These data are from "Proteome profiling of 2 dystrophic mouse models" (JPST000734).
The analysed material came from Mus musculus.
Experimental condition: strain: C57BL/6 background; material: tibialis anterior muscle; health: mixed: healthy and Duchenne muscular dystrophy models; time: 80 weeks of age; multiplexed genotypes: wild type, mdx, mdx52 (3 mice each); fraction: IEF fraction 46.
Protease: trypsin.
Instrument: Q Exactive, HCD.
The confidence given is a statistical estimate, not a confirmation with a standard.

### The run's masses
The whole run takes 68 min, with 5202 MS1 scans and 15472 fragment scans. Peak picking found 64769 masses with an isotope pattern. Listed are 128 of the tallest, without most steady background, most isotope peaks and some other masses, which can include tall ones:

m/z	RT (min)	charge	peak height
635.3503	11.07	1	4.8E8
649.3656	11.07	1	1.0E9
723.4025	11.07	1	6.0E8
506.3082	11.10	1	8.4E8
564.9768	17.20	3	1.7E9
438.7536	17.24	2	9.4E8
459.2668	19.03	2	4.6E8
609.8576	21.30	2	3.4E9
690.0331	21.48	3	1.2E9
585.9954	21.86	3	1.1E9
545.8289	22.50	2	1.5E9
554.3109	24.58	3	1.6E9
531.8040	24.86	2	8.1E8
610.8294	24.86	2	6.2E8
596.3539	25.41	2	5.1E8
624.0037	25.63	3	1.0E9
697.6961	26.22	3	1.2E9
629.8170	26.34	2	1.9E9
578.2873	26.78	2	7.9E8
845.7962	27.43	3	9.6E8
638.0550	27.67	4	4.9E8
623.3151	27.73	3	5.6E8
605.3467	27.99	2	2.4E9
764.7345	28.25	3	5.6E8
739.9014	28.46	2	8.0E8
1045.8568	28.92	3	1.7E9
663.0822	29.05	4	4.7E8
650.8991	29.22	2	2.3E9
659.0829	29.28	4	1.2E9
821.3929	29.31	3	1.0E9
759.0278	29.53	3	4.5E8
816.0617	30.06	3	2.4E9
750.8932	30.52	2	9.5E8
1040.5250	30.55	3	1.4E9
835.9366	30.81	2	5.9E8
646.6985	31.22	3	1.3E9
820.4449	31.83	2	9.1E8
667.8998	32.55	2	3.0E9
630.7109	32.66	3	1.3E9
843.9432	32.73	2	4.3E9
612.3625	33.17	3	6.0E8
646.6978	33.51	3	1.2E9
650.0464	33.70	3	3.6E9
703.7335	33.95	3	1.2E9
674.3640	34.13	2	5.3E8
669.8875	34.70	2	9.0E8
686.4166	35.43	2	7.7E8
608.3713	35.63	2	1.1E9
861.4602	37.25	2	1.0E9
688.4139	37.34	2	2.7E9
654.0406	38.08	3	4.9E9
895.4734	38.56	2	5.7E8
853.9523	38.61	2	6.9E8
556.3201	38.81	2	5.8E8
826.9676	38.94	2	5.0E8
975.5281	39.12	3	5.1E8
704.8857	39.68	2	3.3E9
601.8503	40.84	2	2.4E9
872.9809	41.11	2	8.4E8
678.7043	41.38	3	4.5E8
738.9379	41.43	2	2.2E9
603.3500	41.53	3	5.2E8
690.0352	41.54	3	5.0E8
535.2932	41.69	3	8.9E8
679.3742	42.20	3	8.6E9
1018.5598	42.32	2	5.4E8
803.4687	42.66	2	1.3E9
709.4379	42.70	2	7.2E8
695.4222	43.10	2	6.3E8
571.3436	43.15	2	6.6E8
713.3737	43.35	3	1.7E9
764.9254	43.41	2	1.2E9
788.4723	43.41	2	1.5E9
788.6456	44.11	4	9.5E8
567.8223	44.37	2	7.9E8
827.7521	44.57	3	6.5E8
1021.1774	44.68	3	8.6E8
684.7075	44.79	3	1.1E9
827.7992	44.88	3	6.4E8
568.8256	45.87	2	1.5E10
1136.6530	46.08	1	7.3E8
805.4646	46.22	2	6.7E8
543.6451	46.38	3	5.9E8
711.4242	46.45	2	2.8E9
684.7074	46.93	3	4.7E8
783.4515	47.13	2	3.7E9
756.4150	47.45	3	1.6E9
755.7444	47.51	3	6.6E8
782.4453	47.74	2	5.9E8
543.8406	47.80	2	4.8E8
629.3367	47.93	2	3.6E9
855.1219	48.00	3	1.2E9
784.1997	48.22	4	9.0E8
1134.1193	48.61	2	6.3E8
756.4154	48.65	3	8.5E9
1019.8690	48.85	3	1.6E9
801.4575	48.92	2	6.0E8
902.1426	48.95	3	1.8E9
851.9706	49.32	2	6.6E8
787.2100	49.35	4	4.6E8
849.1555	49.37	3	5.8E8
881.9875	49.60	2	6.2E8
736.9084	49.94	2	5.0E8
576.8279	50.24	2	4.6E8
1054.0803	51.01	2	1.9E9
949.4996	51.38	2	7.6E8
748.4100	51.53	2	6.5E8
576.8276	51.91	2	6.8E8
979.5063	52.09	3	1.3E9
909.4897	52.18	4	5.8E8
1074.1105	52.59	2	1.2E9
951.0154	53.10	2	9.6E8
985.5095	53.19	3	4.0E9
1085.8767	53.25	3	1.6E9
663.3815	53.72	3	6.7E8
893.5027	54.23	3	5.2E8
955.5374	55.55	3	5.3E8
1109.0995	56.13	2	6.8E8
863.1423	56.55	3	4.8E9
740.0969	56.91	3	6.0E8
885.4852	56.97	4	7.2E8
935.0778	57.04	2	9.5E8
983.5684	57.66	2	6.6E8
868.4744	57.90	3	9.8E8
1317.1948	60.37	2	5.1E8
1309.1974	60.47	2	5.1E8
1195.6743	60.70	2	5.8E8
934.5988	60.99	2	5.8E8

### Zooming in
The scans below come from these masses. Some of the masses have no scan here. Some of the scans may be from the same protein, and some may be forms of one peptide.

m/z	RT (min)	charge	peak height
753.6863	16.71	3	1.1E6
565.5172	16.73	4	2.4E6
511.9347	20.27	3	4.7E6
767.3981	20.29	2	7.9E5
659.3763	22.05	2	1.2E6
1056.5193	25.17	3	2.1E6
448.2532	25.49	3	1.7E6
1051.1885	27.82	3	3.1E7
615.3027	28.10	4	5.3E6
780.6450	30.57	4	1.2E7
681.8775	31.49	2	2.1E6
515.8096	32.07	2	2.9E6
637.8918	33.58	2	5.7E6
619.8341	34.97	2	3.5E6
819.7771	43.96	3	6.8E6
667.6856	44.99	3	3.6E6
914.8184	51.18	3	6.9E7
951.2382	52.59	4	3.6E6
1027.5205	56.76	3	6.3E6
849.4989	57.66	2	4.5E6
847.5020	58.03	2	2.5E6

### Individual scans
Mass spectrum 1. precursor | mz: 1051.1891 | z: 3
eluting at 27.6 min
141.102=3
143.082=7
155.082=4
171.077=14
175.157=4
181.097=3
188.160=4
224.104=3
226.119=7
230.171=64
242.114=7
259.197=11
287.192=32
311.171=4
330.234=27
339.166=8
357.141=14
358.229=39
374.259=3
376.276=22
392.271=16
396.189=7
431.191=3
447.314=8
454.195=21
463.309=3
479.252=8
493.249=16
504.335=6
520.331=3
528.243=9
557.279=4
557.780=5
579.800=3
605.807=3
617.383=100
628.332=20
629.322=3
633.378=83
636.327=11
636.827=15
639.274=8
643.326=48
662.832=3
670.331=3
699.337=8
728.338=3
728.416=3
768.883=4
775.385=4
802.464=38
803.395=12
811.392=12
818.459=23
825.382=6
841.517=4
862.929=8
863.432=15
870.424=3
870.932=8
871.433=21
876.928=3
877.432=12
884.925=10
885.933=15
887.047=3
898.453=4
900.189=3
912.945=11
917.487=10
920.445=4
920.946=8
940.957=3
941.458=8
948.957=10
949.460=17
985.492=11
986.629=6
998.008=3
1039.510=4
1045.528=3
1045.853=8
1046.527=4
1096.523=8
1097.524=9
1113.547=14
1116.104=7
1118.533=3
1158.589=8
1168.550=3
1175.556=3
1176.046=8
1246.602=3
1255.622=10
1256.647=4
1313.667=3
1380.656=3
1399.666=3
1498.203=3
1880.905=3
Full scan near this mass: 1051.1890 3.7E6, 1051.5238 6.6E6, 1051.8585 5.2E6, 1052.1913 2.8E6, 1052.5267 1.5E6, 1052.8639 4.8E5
Ions assigned: y1 at 376.276, y2 at 447.314, y3 at 504.335, y4 at 617.383, y6 at 802.464, y7 at 917.487, y10 at 1158.589, y10²⁺ at 579.800, y11²⁺ at 628.332, b1 at 287.192, b2 at 358.229, b5 at 643.326, b8 at 985.492, b8²⁺ at 493.249, b10 at 1113.547, b10²⁺ at 557.279, b11²⁺ at 605.807, b16²⁺ at 811.392, b17²⁺ at 884.925, b18²⁺ at 920.445, b19²⁺ at 948.957, b24²⁺ at 1175.556, y5-NH3 at 728.416, y17-H2O²⁺ at 877.432, y24-NH3²⁺ at 1168.550, y25-NH3²⁺ at 1246.602, b9-NH3 at 1039.510, b10-NH3 at 1096.523, a1 at 259.197, a2 at 330.234, P(+15.99)G-CO internal at 143.082, GP internal at 155.082, P(+15.99)G internal at 171.077, AGP internal at 226.119, QP(+15.99) internal at 242.114, AGPP(+15.99) internal at 339.166, AP(+15.99)GD internal at 357.141, PP(+15.99)GAD internal at 454.195, tag ion at 230.171, b10²⁺ isotope at 557.780, b19²⁺ isotope at 949.460, b10-NH3 isotope at 1097.524
Likeliest peptide: (+229.16)-GAP(+15.99)GDRGEAGPP(+15.99)GP(+15.99)AGFAGPP(+15.99)GADGQP(+15.99)GAK(+229.16) (confidence 0.50) or (+229.16)-GAP(+15.99)GDRGEAGPP(+15.99)GPAGFAGP(+15.99)P(+15.99)GADGQP(+15.99)GAK(+229.16) (confidence 0.15) or (+229.16)-GAP(+15.99)GDRGEAGP(+15.99)P(+15.99)GPAGFAGPP(+15.99)GADGQP(+15.99)GAK(+229.16) (confidence 0.10)
These differ only in where the modification sits.
Source protein: Collagen alpha-1(I) chain (Col1a1, P11087), if the peptide is right

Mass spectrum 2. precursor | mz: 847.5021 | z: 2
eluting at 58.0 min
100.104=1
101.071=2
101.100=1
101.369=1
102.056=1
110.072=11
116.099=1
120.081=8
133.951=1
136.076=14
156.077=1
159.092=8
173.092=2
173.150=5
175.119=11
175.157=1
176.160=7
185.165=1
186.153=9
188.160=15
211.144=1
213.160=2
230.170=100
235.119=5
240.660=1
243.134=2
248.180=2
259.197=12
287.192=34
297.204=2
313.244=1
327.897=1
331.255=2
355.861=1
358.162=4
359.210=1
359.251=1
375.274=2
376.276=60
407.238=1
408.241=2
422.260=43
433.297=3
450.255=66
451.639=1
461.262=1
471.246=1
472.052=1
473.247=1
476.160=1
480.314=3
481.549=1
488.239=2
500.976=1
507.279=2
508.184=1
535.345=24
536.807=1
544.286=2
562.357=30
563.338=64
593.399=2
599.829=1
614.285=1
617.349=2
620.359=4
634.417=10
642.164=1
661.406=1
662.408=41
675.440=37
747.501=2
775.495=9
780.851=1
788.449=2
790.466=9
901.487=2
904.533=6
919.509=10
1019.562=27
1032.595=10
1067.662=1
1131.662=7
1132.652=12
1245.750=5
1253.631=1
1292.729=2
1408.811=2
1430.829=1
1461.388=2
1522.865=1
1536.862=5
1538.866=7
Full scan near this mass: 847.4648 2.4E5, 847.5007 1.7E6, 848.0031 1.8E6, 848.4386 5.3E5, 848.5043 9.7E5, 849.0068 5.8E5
Ions assigned: y1 at 376.276, y2 at 562.357, y3 at 675.440, y4 at 790.466, y5 at 919.509, y6 at 1032.595, y7 at 1131.662, b1 at 287.192, b2 at 450.255, b3 at 563.338, b4 at 662.408, b5 at 775.495, b6 at 904.533, b7 at 1019.562, b8 at 1132.652, y1-NH3 at 359.251, a1 at 259.197, a2 at 422.260, a3 at 535.345, a4 at 634.417, a5 at 747.501, IV-CO internal at 185.165, IV internal at 213.160, IE internal at 243.134, IED internal at 358.162, IEDL internal at 471.246, imm(E) at 102.056, imm(Y) at 136.076, imm(W) at 159.092, tag ion at 230.170
Likeliest peptide: (+229.16)-GYIVIEDLWK(+229.16) (confidence 0.99)
Source protein: MICOS complex subunit Mic26 (Apoo, Q9DCZ4)

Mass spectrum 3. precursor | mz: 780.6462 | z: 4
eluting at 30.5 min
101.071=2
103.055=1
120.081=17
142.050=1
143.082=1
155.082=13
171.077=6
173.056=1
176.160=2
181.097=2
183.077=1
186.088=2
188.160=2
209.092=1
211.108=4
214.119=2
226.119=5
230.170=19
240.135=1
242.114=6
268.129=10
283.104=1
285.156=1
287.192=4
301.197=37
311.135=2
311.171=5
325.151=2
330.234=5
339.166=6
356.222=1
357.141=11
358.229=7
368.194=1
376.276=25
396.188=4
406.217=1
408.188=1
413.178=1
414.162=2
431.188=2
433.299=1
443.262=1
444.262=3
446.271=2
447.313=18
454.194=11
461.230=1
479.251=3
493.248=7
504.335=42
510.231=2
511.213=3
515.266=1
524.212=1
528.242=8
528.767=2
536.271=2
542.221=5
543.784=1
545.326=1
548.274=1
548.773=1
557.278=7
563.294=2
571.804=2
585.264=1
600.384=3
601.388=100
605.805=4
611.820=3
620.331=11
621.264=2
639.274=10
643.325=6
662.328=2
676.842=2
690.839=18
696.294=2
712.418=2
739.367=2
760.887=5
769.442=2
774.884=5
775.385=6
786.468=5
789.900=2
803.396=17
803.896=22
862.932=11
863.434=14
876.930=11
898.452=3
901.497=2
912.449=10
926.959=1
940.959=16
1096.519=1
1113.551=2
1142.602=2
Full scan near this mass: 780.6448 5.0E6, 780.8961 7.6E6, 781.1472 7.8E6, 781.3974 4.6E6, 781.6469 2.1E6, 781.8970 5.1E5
Ions assigned: y1 at 376.276, y2 at 447.313, y3 at 504.335, y4 at 601.388, y4²⁺ at 301.197, y6 at 786.468, y7 at 901.497, y10 at 1142.602, y10²⁺ at 571.804, y11²⁺ at 620.331, b1 at 287.192, b2 at 358.229, b5 at 643.325, b8²⁺ at 493.248, b9²⁺ at 528.767, b10 at 1113.551, b10²⁺ at 557.278, b11²⁺ at 605.805, b12²⁺ at 662.328, b13²⁺ at 690.839, b14²⁺ at 739.367, b15²⁺ at 774.884, b16²⁺ at 803.396, b17²⁺ at 876.930, b18²⁺ at 912.449, b19²⁺ at 940.959, y5-NH3 at 712.418, y6-NH3 at 769.442, y10-NH3²⁺ at 563.294, y11-NH3²⁺ at 611.820, b10-NH3 at 1096.519, b10-H2O²⁺ at 548.274, a2 at 330.234, P(+15.99)G-CO internal at 143.082, GP internal at 155.082, P(+15.99)G internal at 171.077, GD internal at 173.056, GQ internal at 186.088, PP(+15.99) internal at 211.108, QP internal at 226.119, AP(+15.99)G internal at 242.114, GPP(+15.99) internal at 268.129, GPP(+15.99)G internal at 325.151, AGPP(+15.99) internal at 339.166, AP(+15.99)GD internal at 357.141, P(+15.99)GPAG internal at 396.188, P(+15.99)GADG internal at 414.162, PP(+15.99)GAD internal at 454.194, PP(+15.99)GADG internal at 511.213, P(+15.99)GADGQ internal at 542.221, imm(Q) at 101.071, imm(F) at 120.081, tag ion at 230.170, b10-H2O²⁺ isotope at 548.773, b15²⁺ isotope at 775.385, b16²⁺ isotope at 803.896
Likeliest peptide: (+229.16)-GAP(+15.99)GDRGEAGPP(+15.99)GPAGFAGPP(+15.99)GADGQPGAK(+229.16) (confidence 0.70)
Source protein: Collagen alpha-1(I) chain (Col1a1, P11087), if the peptide is right

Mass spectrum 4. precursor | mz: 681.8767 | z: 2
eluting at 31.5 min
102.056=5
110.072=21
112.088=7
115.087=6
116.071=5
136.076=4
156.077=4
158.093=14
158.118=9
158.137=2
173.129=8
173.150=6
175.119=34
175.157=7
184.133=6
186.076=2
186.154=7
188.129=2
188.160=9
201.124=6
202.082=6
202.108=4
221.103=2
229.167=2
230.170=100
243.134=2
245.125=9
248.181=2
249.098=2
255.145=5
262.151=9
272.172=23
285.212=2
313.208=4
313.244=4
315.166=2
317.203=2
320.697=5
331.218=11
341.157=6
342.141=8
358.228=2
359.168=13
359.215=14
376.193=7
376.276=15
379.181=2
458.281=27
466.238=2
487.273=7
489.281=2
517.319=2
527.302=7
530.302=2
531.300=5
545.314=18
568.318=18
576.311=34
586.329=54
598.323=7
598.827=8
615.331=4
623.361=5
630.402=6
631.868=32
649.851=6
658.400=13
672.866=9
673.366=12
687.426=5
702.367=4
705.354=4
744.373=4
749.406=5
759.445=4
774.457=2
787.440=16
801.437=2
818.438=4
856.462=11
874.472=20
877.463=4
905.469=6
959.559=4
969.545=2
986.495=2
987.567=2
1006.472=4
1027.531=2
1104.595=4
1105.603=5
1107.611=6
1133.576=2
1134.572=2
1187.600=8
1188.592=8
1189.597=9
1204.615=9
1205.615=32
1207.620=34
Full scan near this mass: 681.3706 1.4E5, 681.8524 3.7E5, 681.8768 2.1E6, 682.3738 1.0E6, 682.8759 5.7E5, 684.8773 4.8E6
Ions assigned: y1 at 175.119, y2 at 262.151, y3 at 376.193, y4 at 489.281, y5 at 576.311, y6 at 705.354, y7 at 818.438, y8 at 905.469, b1 at 458.281, b2 at 545.314, b3 at 658.400, b4 at 787.440, b5 at 874.472, y1-NH3 at 158.093, y2-NH3 at 245.125, y3-NH3 at 359.168, b2-H2O at 527.302, b5-H2O at 856.462, b6-H2O at 969.545, a2 at 517.319, a3 at 630.402, a4 at 759.445, p-H2O²⁺ at 672.866, p-NH3²⁺ at 673.366, SIN internal at 315.166, imm(E) at 102.056, imm(R-NH3) at 112.088, tag ion at 230.170
Likeliest peptide: (+229.16)-K(+100.02)SLESINSR (confidence 0.90)
Source protein: Large ribosomal subunit protein eL30 (Rpl30, P62889)

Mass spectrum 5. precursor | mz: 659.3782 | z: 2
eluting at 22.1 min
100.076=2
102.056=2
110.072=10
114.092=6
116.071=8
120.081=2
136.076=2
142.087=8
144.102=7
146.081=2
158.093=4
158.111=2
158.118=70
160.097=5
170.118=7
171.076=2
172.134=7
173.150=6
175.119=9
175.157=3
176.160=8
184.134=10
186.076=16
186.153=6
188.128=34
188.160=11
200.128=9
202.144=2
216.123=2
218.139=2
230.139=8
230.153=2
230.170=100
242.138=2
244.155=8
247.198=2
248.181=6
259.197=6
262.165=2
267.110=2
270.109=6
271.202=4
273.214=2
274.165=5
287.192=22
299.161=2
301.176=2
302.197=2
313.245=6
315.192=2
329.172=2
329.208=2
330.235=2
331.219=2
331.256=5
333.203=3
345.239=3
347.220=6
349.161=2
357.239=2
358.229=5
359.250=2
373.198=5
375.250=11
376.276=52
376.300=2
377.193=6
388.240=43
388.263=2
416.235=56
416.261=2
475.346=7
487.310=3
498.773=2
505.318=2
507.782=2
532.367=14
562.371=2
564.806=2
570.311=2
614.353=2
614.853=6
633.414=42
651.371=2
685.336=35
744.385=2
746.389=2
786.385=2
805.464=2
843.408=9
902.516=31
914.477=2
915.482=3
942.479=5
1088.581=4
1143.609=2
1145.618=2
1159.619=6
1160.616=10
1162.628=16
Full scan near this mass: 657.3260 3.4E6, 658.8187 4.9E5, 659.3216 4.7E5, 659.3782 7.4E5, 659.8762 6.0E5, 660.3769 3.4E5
Ions assigned: y1 at 376.276, y2 at 475.346, y3 at 532.367, y4 at 633.414, y6 at 805.464, y7 at 902.516, b1 at 287.192, b2 at 416.235, b4 at 570.311, b5 at 685.336, b6 at 786.385, b7 at 843.408, b8 at 942.479, y1-NH3 at 359.250, a1 at 259.197, a2 at 388.240, a8 at 914.477, PGD internal at 270.109, imm(E) at 102.056, tag ion at 230.170, a8 isotope at 915.482
Likeliest peptide: (+229.16)-GEPGDTGVK(+229.16) (confidence 0.99)
Source protein: Collagen alpha-1(I) chain (Col1a1, P11087)

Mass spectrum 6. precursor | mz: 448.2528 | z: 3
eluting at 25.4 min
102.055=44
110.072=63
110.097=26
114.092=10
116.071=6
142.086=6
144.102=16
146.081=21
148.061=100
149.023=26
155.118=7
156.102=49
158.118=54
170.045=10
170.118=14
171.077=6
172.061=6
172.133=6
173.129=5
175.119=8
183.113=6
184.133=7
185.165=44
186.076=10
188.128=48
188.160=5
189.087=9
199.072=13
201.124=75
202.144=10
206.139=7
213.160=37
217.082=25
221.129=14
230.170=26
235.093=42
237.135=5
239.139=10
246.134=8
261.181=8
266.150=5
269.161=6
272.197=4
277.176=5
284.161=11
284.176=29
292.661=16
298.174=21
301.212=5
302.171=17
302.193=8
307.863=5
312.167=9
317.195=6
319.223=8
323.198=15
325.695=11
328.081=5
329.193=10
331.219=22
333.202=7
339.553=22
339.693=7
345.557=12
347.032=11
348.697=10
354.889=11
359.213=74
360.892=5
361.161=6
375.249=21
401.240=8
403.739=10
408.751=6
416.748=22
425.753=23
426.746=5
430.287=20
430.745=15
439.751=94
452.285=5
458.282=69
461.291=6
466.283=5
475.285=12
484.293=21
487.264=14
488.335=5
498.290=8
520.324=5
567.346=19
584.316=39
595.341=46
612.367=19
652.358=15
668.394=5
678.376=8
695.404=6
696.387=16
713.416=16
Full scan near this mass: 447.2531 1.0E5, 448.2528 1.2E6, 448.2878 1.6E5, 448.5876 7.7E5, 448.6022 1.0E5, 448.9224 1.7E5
Ions assigned: no ion series assigned
Likeliest peptide: no confident match

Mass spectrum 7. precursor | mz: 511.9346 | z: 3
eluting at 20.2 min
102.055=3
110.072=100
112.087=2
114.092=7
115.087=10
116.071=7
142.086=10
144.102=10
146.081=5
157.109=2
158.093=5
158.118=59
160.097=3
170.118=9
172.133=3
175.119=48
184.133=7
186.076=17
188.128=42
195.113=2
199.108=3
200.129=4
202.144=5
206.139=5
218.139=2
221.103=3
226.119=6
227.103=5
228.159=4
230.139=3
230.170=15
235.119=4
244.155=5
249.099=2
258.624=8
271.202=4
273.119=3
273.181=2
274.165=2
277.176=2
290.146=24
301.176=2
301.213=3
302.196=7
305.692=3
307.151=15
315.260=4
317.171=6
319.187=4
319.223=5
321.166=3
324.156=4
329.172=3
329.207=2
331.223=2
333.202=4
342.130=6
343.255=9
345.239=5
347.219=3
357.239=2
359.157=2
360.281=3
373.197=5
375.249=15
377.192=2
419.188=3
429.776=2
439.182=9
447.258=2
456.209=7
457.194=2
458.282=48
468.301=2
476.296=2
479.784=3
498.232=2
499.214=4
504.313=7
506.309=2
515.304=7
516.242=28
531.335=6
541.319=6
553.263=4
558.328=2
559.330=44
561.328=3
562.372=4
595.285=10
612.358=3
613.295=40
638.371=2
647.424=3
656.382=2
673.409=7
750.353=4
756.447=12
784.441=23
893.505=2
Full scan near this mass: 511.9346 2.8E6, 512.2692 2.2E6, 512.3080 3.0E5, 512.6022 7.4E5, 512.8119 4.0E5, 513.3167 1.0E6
Ions assigned: y1 at 175.119, y2 at 290.146, y3 at 419.188, y4 at 516.242, y4²⁺ at 258.624, y5 at 613.295, y5²⁺ at 307.151, y6 at 750.353, b1 at 343.255, b2 at 458.282, b3 at 559.330, b4 at 656.382, b5 at 784.441, y1-H2O at 157.109, y1-NH3 at 158.093, y2-NH3 at 273.119, y4-H2O at 498.232, y4-NH3 at 499.214, y5-H2O at 595.285, b3-H2O at 541.319, b4-H2O at 638.371, a1 at 315.260, a3 at 531.335, a5 at 756.447, PP internal at 195.113, TP internal at 199.108, PQ internal at 226.119, PE internal at 227.103, HP internal at 235.119, PPE internal at 324.156, PED internal at 342.130, PPED internal at 439.182, imm(E) at 102.055, imm(H) at 110.072, imm(R-NH3) at 112.087, tag ion at 230.170
Likeliest peptide: (+229.16)-LN(+0.98)TPQHPPEDR (confidence 0.99)
Source protein: Junctophilin-1 (Jph1, Q9ET80)

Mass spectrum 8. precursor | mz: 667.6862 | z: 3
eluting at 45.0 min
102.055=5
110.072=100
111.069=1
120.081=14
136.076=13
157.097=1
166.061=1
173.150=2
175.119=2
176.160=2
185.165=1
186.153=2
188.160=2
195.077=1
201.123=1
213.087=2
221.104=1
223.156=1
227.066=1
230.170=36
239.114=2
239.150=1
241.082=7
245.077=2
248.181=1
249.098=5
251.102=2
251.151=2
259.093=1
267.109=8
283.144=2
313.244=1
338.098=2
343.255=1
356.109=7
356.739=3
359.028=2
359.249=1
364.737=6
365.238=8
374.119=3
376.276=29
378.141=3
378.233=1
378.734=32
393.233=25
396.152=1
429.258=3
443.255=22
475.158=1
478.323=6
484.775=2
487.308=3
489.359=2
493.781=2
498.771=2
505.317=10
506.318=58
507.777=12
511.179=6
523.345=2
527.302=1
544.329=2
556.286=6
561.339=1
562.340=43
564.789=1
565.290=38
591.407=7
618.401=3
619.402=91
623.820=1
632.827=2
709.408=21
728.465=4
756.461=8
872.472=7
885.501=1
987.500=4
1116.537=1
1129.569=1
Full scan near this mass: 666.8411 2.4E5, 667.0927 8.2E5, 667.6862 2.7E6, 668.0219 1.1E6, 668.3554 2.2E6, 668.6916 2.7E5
Ions assigned: y1 at 376.276, y2 at 505.317, y3 at 562.340, y4 at 709.408, y5 at 872.472, y6 at 987.500, y7 at 1116.537, b1 at 393.233, b2 at 506.318, b3 at 619.402, b4 at 756.461, b4²⁺ at 378.734, b5 at 885.501, b5²⁺ at 443.255, b6²⁺ at 507.777, b7 at 1129.569, b7²⁺ at 565.290, y1-NH3 at 359.249, y2-H2O at 487.308, y3-H2O at 544.329, b6-H2O²⁺ at 498.771, b7-H2O²⁺ at 556.286, a1 at 365.238, a2 at 478.323, a3 at 591.407, a4 at 728.465, LH-CO internal at 223.156, ED-H2O internal at 227.066, HE-CO internal at 239.114, EE-H2O internal at 241.082, ED internal at 245.077, HE-H2O internal at 249.098, LH internal at 251.151, EE internal at 259.093, HE internal at 267.109, EED-H2O internal at 356.109, EED internal at 374.119, HEE-H2O internal at 378.141, HEE internal at 396.152, HEED internal at 511.179, imm(E) at 102.055, imm(H) at 110.072, imm(F) at 120.081, imm(Y) at 136.076, tag ion at 230.170
Likeliest peptide: (+229.16)-YLLHEEDYFGEK(+229.16) (confidence 0.99)
Source protein: Dihydroxyacetone phosphate acyltransferase (Gnpat, P98192)

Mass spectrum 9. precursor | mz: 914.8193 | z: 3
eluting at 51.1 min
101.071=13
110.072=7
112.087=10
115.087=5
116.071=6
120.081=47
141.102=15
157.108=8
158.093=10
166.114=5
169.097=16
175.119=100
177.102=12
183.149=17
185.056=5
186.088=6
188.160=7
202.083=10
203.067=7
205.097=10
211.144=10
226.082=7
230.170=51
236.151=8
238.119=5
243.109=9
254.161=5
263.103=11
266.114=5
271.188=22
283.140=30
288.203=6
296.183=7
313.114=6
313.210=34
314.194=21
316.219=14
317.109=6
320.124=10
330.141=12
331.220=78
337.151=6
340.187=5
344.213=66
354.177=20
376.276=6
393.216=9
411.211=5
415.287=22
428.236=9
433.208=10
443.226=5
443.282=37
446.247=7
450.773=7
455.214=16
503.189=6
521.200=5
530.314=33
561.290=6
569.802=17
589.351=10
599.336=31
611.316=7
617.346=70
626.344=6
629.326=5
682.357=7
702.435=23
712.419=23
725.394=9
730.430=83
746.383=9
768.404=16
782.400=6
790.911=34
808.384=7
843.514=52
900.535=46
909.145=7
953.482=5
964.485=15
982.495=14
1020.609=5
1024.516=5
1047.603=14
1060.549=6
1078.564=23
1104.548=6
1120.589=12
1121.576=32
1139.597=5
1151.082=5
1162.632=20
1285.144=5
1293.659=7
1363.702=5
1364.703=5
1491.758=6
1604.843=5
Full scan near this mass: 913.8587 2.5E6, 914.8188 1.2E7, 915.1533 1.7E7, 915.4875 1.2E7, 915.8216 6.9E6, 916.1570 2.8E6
Ions assigned: y1 at 175.119, y2 at 331.220, y2²⁺ at 166.114, y3 at 446.247, y6²⁺ at 393.216, y10²⁺ at 569.802, y11²⁺ at 626.344, y14²⁺ at 790.911, b1 at 344.213, b2 at 443.282, b3 at 530.314, b4 at 617.346, b5 at 730.430, b6 at 843.514, b7 at 900.535, b8 at 1047.603, b9 at 1162.632, b11 at 1363.702, b12 at 1491.758, b13 at 1604.843, y1-H2O at 157.108, y1-NH3 at 158.093, y2-H2O at 313.210, y2-NH3 at 314.194, y3-H2O at 428.236, y6-NH3 at 768.404, y8-NH3 at 953.482, y9-NH3 at 1024.516, y10-H2O at 1120.589, y10-NH3 at 1121.576, y10-NH3²⁺ at 561.290, y14-NH3²⁺ at 782.400, b4-H2O at 599.336, b5-H2O at 712.419, a1 at 316.219, a2 at 415.287, a4 at 589.351, a5 at 702.435, p-NH3³⁺ at 909.145, PA-CO internal at 141.102, PA internal at 169.097, GF-CO internal at 177.102, LP-CO internal at 183.149, DS-H2O internal at 185.056, AN internal at 186.088, SN internal at 202.083, DS internal at 203.067, GF internal at 205.097, LP internal at 211.144, NQ internal at 243.109, FD internal at 263.103, PAN internal at 283.140, DSN internal at 317.109, GFD internal at 320.124, SNQ internal at 330.141, PIE internal at 340.187, PANA internal at 354.177, LGFD internal at 433.208, SNQL internal at 443.226, PIED internal at 455.214, PIEDR internal at 611.316, imm(Q) at 101.071, imm(R-NH3) at 112.087, imm(F) at 120.081, tag ion at 230.170, b11 isotope at 1364.703
Likeliest peptide: (+229.16)-NVSSILGFDSNQLPANAPIEDRR (confidence 0.99)
Source protein: [Pyruvate dehydrogenase [acetyl-transferring]]-phosphatase 1, mitochondrial (Pdp1, Q3UV70)

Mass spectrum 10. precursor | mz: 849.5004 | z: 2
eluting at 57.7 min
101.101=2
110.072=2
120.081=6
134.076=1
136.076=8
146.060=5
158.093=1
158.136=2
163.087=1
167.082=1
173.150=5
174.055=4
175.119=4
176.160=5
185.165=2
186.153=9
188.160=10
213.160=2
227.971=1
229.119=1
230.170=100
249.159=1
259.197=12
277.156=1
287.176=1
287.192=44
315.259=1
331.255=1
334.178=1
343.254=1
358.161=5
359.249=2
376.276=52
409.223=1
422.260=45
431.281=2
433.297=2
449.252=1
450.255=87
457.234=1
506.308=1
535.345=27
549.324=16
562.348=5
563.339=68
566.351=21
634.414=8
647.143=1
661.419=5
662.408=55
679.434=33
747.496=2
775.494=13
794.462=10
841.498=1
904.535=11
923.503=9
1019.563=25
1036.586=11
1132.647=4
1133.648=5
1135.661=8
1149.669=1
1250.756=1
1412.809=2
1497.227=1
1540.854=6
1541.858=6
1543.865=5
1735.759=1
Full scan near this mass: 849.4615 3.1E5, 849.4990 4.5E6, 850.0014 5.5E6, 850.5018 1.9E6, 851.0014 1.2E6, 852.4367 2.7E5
Compared with scan 2, the neutral mass is about 4.00 Da heavier. Recurring here: scan 2's b2, b3, b4, b5, b6, b7, b8 and y1. Moved by the same mass: that scan's y2 to 566.351, y3 to 679.434, y4 to 794.462, y5 to 923.503, y6 to 1036.586.
Ions assigned: y1 at 376.276, y2 at 566.351, y3 at 679.434, y4 at 794.462, y5 at 923.503, y6 at 1036.586, y7 at 1135.661, b1 at 287.192, b2 at 450.255, b3 at 563.339, b4 at 662.408, b5 at 775.494, b6 at 904.535, b7 at 1019.563, b8 at 1132.647, y1-NH3 at 359.249, y2-NH3 at 549.324, y3-H2O at 661.419, a1 at 259.197, a2 at 422.260, a3 at 535.345, a4 at 634.414, a5 at 747.496, IV-CO internal at 185.165, IV internal at 213.160, DL internal at 229.119, YI-CO internal at 249.159, YI internal at 277.156, IED internal at 358.161, imm(Y) at 136.076, tag ion at 230.170, b8 isotope at 1133.648
Likeliest peptide: (+229.16)-GYIVIEDLW(+3.99)K(+229.16) (confidence 0.90)
Source protein: MICOS complex subunit Mic26 (Apoo, Q9DCZ4)

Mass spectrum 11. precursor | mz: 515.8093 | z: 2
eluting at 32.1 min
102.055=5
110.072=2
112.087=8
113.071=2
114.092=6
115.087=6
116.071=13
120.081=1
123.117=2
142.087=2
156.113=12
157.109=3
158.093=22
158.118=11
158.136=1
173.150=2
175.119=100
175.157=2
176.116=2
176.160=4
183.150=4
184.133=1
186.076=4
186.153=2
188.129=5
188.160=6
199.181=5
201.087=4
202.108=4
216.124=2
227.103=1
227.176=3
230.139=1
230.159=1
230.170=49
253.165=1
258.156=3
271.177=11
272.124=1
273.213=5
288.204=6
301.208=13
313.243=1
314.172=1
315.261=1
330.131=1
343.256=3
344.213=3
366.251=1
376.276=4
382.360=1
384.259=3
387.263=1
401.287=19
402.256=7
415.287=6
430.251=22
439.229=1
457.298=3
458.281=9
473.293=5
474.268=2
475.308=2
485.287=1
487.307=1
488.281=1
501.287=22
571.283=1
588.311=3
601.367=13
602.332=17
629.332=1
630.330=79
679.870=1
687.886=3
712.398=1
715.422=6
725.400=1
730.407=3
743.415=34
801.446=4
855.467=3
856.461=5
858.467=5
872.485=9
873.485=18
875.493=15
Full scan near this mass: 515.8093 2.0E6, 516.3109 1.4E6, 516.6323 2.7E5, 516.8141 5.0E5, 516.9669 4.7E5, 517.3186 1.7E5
Ions assigned: y1 at 175.119, y2 at 288.204, y3 at 401.287, y5 at 601.367, y6 at 730.407, b1 at 301.208, b2 at 430.251, b3 at 501.287, b4 at 630.330, b5 at 743.415, y1-H2O at 157.109, y1-NH3 at 158.093, y2-NH3 at 271.177, y3-NH3 at 384.259, y6-H2O at 712.398, b5-H2O at 725.400, a1 at 273.213, a2 at 402.256, a3 at 473.293, a4 at 602.332, a5 at 715.422, LL-CO internal at 199.181, EA internal at 201.087, LL internal at 227.176, AEL internal at 314.172, EAE internal at 330.131, imm(E) at 102.055, imm(R-NH3) at 112.087, tag ion at 230.170
Likeliest peptide: (+229.16)-AEAELLR (confidence 0.95)
Source protein: Homer protein homolog 3 (Homer3, Q99JP6)

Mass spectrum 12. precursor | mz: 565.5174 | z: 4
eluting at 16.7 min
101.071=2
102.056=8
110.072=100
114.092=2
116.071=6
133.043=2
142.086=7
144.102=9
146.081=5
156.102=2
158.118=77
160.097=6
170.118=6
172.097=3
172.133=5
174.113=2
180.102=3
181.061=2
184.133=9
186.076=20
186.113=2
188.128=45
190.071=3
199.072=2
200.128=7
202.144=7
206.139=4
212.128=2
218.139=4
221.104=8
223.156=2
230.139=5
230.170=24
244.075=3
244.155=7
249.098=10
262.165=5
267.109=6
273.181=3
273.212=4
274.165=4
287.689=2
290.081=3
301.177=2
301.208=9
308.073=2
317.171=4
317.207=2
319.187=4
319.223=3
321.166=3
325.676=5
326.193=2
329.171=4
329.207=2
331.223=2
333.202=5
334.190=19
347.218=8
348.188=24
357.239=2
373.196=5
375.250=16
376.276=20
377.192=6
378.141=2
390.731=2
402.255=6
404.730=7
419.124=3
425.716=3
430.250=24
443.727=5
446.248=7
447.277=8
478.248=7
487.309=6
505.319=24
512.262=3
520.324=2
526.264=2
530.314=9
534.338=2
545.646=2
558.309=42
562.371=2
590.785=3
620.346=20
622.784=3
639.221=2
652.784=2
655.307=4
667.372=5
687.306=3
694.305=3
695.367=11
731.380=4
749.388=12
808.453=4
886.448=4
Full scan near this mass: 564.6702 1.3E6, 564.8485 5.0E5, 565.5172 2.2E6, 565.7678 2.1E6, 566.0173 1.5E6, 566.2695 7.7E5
Ions assigned: y1 at 376.276, y2 at 505.319, y3 at 620.346, y4 at 749.388, y5 at 886.448, y5²⁺ at 443.727, y8²⁺ at 652.784, b1 at 301.208, b2 at 430.250, b3 at 558.309, b4 at 695.367, b4²⁺ at 348.188, b5 at 808.453, b5²⁺ at 404.730, b6²⁺ at 478.248, b8²⁺ at 622.784, b9²⁺ at 687.306, y2-H2O at 487.309, y2-H2O²⁺ at 244.155, y4-H2O at 731.380, a1 at 273.212, a2 at 402.255, a3 at 530.314, a4 at 667.372, EH-H2O internal at 249.098, EH internal at 267.109, C(+57.02)E internal at 290.081, M(+15.99)C(+57.02) internal at 308.073, C(+57.02)EE internal at 419.124, imm(Q) at 101.071, imm(E) at 102.056, imm(H) at 110.072, imm(C(cam)) at 133.043, tag ion at 230.170
Likeliest peptide: (+229.16)-AEQHLM(+15.99)C(+57.02)EEHEDEK(+229.16) (confidence 0.99)
Source protein: Tripartite motif-containing protein 54 (Trim54, Q9ERP3)

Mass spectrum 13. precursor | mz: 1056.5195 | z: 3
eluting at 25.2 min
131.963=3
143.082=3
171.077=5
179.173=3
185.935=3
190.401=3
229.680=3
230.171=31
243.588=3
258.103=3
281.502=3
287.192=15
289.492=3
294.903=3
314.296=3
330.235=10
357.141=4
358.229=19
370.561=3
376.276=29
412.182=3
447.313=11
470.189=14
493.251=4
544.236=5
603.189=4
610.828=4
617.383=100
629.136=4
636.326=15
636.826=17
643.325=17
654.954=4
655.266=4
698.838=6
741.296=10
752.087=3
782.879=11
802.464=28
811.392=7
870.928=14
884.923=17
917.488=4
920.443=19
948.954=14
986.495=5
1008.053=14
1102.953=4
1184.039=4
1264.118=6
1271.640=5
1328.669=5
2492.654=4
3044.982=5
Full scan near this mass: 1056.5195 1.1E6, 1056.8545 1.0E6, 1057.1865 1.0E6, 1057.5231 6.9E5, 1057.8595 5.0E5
Ions assigned: y1 at 376.276, y2 at 447.313, y4 at 617.383, y6 at 802.464, y7 at 917.488, y11 at 1271.640, y11²⁺ at 636.326, y12 at 1328.669, b1 at 287.192, b2 at 358.229, b5 at 643.325, b8²⁺ at 493.251, b13²⁺ at 698.838, b15²⁺ at 782.879, b16²⁺ at 811.392, b17²⁺ at 884.923, b18²⁺ at 920.443, b19²⁺ at 948.954, a2 at 330.235, P(+15.99)G-CO internal at 143.082, P(+15.99)G internal at 171.077, AP(+15.99)GD internal at 357.141, P(+15.99)P(+15.99)GAD internal at 470.189, tag ion at 230.171, y11²⁺ isotope at 636.826
Likeliest peptide: (+229.16)-GAP(+15.99)GDRGEAGP(+15.99)P(+15.99)GPAGFAGP(+15.99)P(+15.99)GADGQP(+15.99)GAK(+229.16) (confidence 0.70)
Source protein: Collagen alpha-1(I) chain (Col1a1, P11087), if the peptide is right

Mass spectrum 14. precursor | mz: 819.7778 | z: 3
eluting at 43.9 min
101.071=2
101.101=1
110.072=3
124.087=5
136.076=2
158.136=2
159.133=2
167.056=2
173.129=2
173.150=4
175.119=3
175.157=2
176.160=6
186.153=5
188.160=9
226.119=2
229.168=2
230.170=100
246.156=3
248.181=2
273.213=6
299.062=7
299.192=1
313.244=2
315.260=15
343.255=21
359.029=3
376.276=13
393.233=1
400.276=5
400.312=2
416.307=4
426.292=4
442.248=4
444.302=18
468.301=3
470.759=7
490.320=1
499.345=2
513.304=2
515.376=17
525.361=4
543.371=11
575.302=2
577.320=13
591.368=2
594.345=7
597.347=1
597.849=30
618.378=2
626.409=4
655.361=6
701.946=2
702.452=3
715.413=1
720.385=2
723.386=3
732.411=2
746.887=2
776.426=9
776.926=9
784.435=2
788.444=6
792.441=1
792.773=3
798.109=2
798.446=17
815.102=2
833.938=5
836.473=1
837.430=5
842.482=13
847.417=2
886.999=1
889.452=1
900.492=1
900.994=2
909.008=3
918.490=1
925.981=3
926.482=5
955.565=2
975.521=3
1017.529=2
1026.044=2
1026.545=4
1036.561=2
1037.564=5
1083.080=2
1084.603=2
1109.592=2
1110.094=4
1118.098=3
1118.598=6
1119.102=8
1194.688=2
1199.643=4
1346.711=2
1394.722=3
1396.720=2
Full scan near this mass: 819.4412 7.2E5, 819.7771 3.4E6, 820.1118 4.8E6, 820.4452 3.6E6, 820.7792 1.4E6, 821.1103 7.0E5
Ions assigned: y1 at 376.276, y2 at 594.345, y3 at 723.386, y4 at 837.430, y5 at 1194.688, y5²⁺ at 597.849, y6²⁺ at 655.361, y8²⁺ at 776.426, y9²⁺ at 833.938, b1 at 343.255, b2 at 444.302, b3 at 543.371, y2-NH3 at 577.320, b2-H2O at 426.292, b3-H2O at 525.361, b4-CH4SO at 626.409, b6-CH4SO at 842.482, b7-CH4SO at 955.565, b8-CH4SO at 1084.603, b9-CH4SO at 1199.643, a1 at 315.260, a2 at 416.307, a3 at 515.376, p-CH4SO³⁺ at 798.446, tag ion at 230.170, y8²⁺ isotope at 776.926
Likeliest peptide: (+229.16)-LTVM(+15.99)TDLEDK(+229.16)NEW(+31.99)K(+229.16) (confidence 0.90)
Source protein: Vesicular integral-membrane protein VIP36 (Lman2, Q9DBH5)

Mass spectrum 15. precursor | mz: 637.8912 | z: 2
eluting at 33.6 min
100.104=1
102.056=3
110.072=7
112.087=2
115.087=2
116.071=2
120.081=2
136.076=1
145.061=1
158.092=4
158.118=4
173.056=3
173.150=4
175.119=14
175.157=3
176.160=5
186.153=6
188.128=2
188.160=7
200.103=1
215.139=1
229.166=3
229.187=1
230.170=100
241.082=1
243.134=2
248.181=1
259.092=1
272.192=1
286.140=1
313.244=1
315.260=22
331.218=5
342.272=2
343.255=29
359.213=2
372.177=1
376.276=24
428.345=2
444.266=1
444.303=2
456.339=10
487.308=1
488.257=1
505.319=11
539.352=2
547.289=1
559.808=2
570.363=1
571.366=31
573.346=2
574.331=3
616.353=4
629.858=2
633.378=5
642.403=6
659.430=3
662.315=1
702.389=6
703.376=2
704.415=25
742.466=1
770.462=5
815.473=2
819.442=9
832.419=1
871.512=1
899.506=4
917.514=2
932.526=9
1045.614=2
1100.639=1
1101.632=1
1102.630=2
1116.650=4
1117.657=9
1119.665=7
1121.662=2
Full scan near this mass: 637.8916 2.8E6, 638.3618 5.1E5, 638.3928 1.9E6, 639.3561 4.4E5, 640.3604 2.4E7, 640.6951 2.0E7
Ions assigned: y1 at 376.276, y2 at 505.319, y3 at 633.378, y4 at 704.415, y5 at 819.442, y6 at 932.526, b1 at 343.255, b2 at 456.339, b3 at 571.366, b4 at 642.403, b5 at 770.462, b6 at 899.506, y2-H2O at 487.308, y3-NH3 at 616.353, a1 at 315.260, a2 at 428.345, a5 at 742.466, a6 at 871.512, AQ internal at 200.103, imm(E) at 102.056, tag ion at 230.170
Likeliest peptide: (+229.16)-IIDAQEK(+229.16) (confidence 0.99)
Source protein: Disabled homolog 2-interacting protein (Dab2ip, Q3UHC7)

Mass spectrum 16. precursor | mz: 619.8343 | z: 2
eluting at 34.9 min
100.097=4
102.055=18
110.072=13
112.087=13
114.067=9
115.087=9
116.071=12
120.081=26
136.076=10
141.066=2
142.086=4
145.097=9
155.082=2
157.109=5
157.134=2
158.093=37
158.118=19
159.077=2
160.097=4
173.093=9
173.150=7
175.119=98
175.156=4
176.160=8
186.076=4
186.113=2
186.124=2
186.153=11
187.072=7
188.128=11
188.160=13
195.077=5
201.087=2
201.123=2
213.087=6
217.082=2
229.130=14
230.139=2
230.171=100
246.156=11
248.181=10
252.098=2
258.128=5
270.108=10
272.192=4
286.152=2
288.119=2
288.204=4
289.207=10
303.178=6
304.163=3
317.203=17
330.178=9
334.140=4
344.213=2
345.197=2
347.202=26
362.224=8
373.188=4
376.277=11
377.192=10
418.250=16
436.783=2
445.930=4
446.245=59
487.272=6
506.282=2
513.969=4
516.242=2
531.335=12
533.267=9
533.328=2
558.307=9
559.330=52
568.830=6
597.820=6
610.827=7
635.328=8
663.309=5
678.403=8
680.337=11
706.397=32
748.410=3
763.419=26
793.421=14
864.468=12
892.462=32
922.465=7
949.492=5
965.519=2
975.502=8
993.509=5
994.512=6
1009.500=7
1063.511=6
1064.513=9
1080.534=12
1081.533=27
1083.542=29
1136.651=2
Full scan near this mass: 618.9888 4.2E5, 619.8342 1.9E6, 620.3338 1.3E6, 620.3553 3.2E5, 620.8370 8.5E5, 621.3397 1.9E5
Ions assigned: y1 at 175.119, y2 at 246.156, y3 at 347.202, y5 at 533.267, y6 at 680.337, y7 at 793.421, y8 at 922.465, b1 at 317.203, b2 at 446.245, b3 at 559.330, b4 at 706.397, b5 at 763.419, b6 at 892.462, b7 at 993.509, y1-H2O at 157.109, y1-NH3 at 158.093, y2-NH3 at 229.130, y3-NH3 at 330.178, y5-NH3 at 516.242, y6-NH3 at 663.309, b7-H2O at 975.502, a1 at 289.207, a2 at 418.250, a3 at 531.335, a4 at 678.403, a6 at 864.468, a7 at 965.519, p-H2O²⁺ at 610.827, TA-CO internal at 145.097, TA-H2O internal at 155.082, GE-CO internal at 159.077, TA internal at 173.093, GE internal at 187.072, GET-H2O internal at 270.108, GET internal at 288.119, FGE internal at 334.140, imm(E) at 102.055, imm(R-NH3) at 112.087, imm(F) at 120.081, tag ion at 230.171, b7 isotope at 994.512
Likeliest peptide: (+229.16)-SELFGETAR (confidence 0.99)
Source protein: Agrin (Agrn, A2ASQ1)

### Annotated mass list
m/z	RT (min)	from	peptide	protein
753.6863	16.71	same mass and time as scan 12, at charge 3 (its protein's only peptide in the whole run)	(+229.16)-AEQHLM(+15.99)C(+57.02)EEHEDEK(+229.16)	Trim54 (rests on one peptide)
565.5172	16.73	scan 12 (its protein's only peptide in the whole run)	(+229.16)-AEQHLM(+15.99)C(+57.02)EEHEDEK(+229.16)	Trim54 (rests on one peptide)
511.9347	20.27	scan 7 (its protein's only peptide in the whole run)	(+229.16)-LN(+0.98)TPQHPPEDR	Jph1 (rests on one peptide)
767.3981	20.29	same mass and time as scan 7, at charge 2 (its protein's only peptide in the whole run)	(+229.16)-LN(+0.98)TPQHPPEDR	Jph1 (rests on one peptide)
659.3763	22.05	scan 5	(+229.16)-GEPGDTGVK(+229.16)	Col1a1
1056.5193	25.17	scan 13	(+229.16)-GAP(+15.99)GDRGEAGP(+15.99)P(+15.99)GPAGFAGP(+15.99)P(+15.99)GADGQP(+15.99)GAK(+229.16) (uncertain)	Col1a1, if the peptide is right
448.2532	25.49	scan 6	unknown	-
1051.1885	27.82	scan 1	(+229.16)-GAP(+15.99)GDRGEAGPP(+15.99)GP(+15.99)AGFAGPP(+15.99)GADGQP(+15.99)GAK(+229.16) (only a guess)	Col1a1, if the peptide is right
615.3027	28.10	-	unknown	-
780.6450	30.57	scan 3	(+229.16)-GAP(+15.99)GDRGEAGPP(+15.99)GPAGFAGPP(+15.99)GADGQPGAK(+229.16) (uncertain)	Col1a1, if the peptide is right
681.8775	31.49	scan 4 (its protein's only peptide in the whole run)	(+229.16)-K(+100.02)SLESINSR	Rpl30 (rests on one peptide)
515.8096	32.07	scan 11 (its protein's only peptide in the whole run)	(+229.16)-AEAELLR	Homer3 (rests on one peptide)
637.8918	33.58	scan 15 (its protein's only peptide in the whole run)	(+229.16)-IIDAQEK(+229.16)	Dab2ip (rests on one peptide)
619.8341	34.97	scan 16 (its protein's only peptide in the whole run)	(+229.16)-SELFGETAR	Agrn (rests on one peptide)
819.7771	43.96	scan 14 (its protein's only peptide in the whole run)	(+229.16)-LTVM(+15.99)TDLEDK(+229.16)NEW(+31.99)K(+229.16)	Lman2 (rests on one peptide)
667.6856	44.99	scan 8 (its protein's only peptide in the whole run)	(+229.16)-YLLHEEDYFGEK(+229.16)	Gnpat (rests on one peptide)
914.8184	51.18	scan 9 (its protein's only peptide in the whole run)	(+229.16)-NVSSILGFDSNQLPANAPIEDRR	Pdp1 (rests on one peptide)
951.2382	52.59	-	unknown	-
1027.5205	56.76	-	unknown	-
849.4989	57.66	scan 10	(+229.16)-GYIVIEDLW(+3.99)K(+229.16)	Apoo
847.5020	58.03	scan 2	(+229.16)-GYIVIEDLWK(+229.16)	Apoo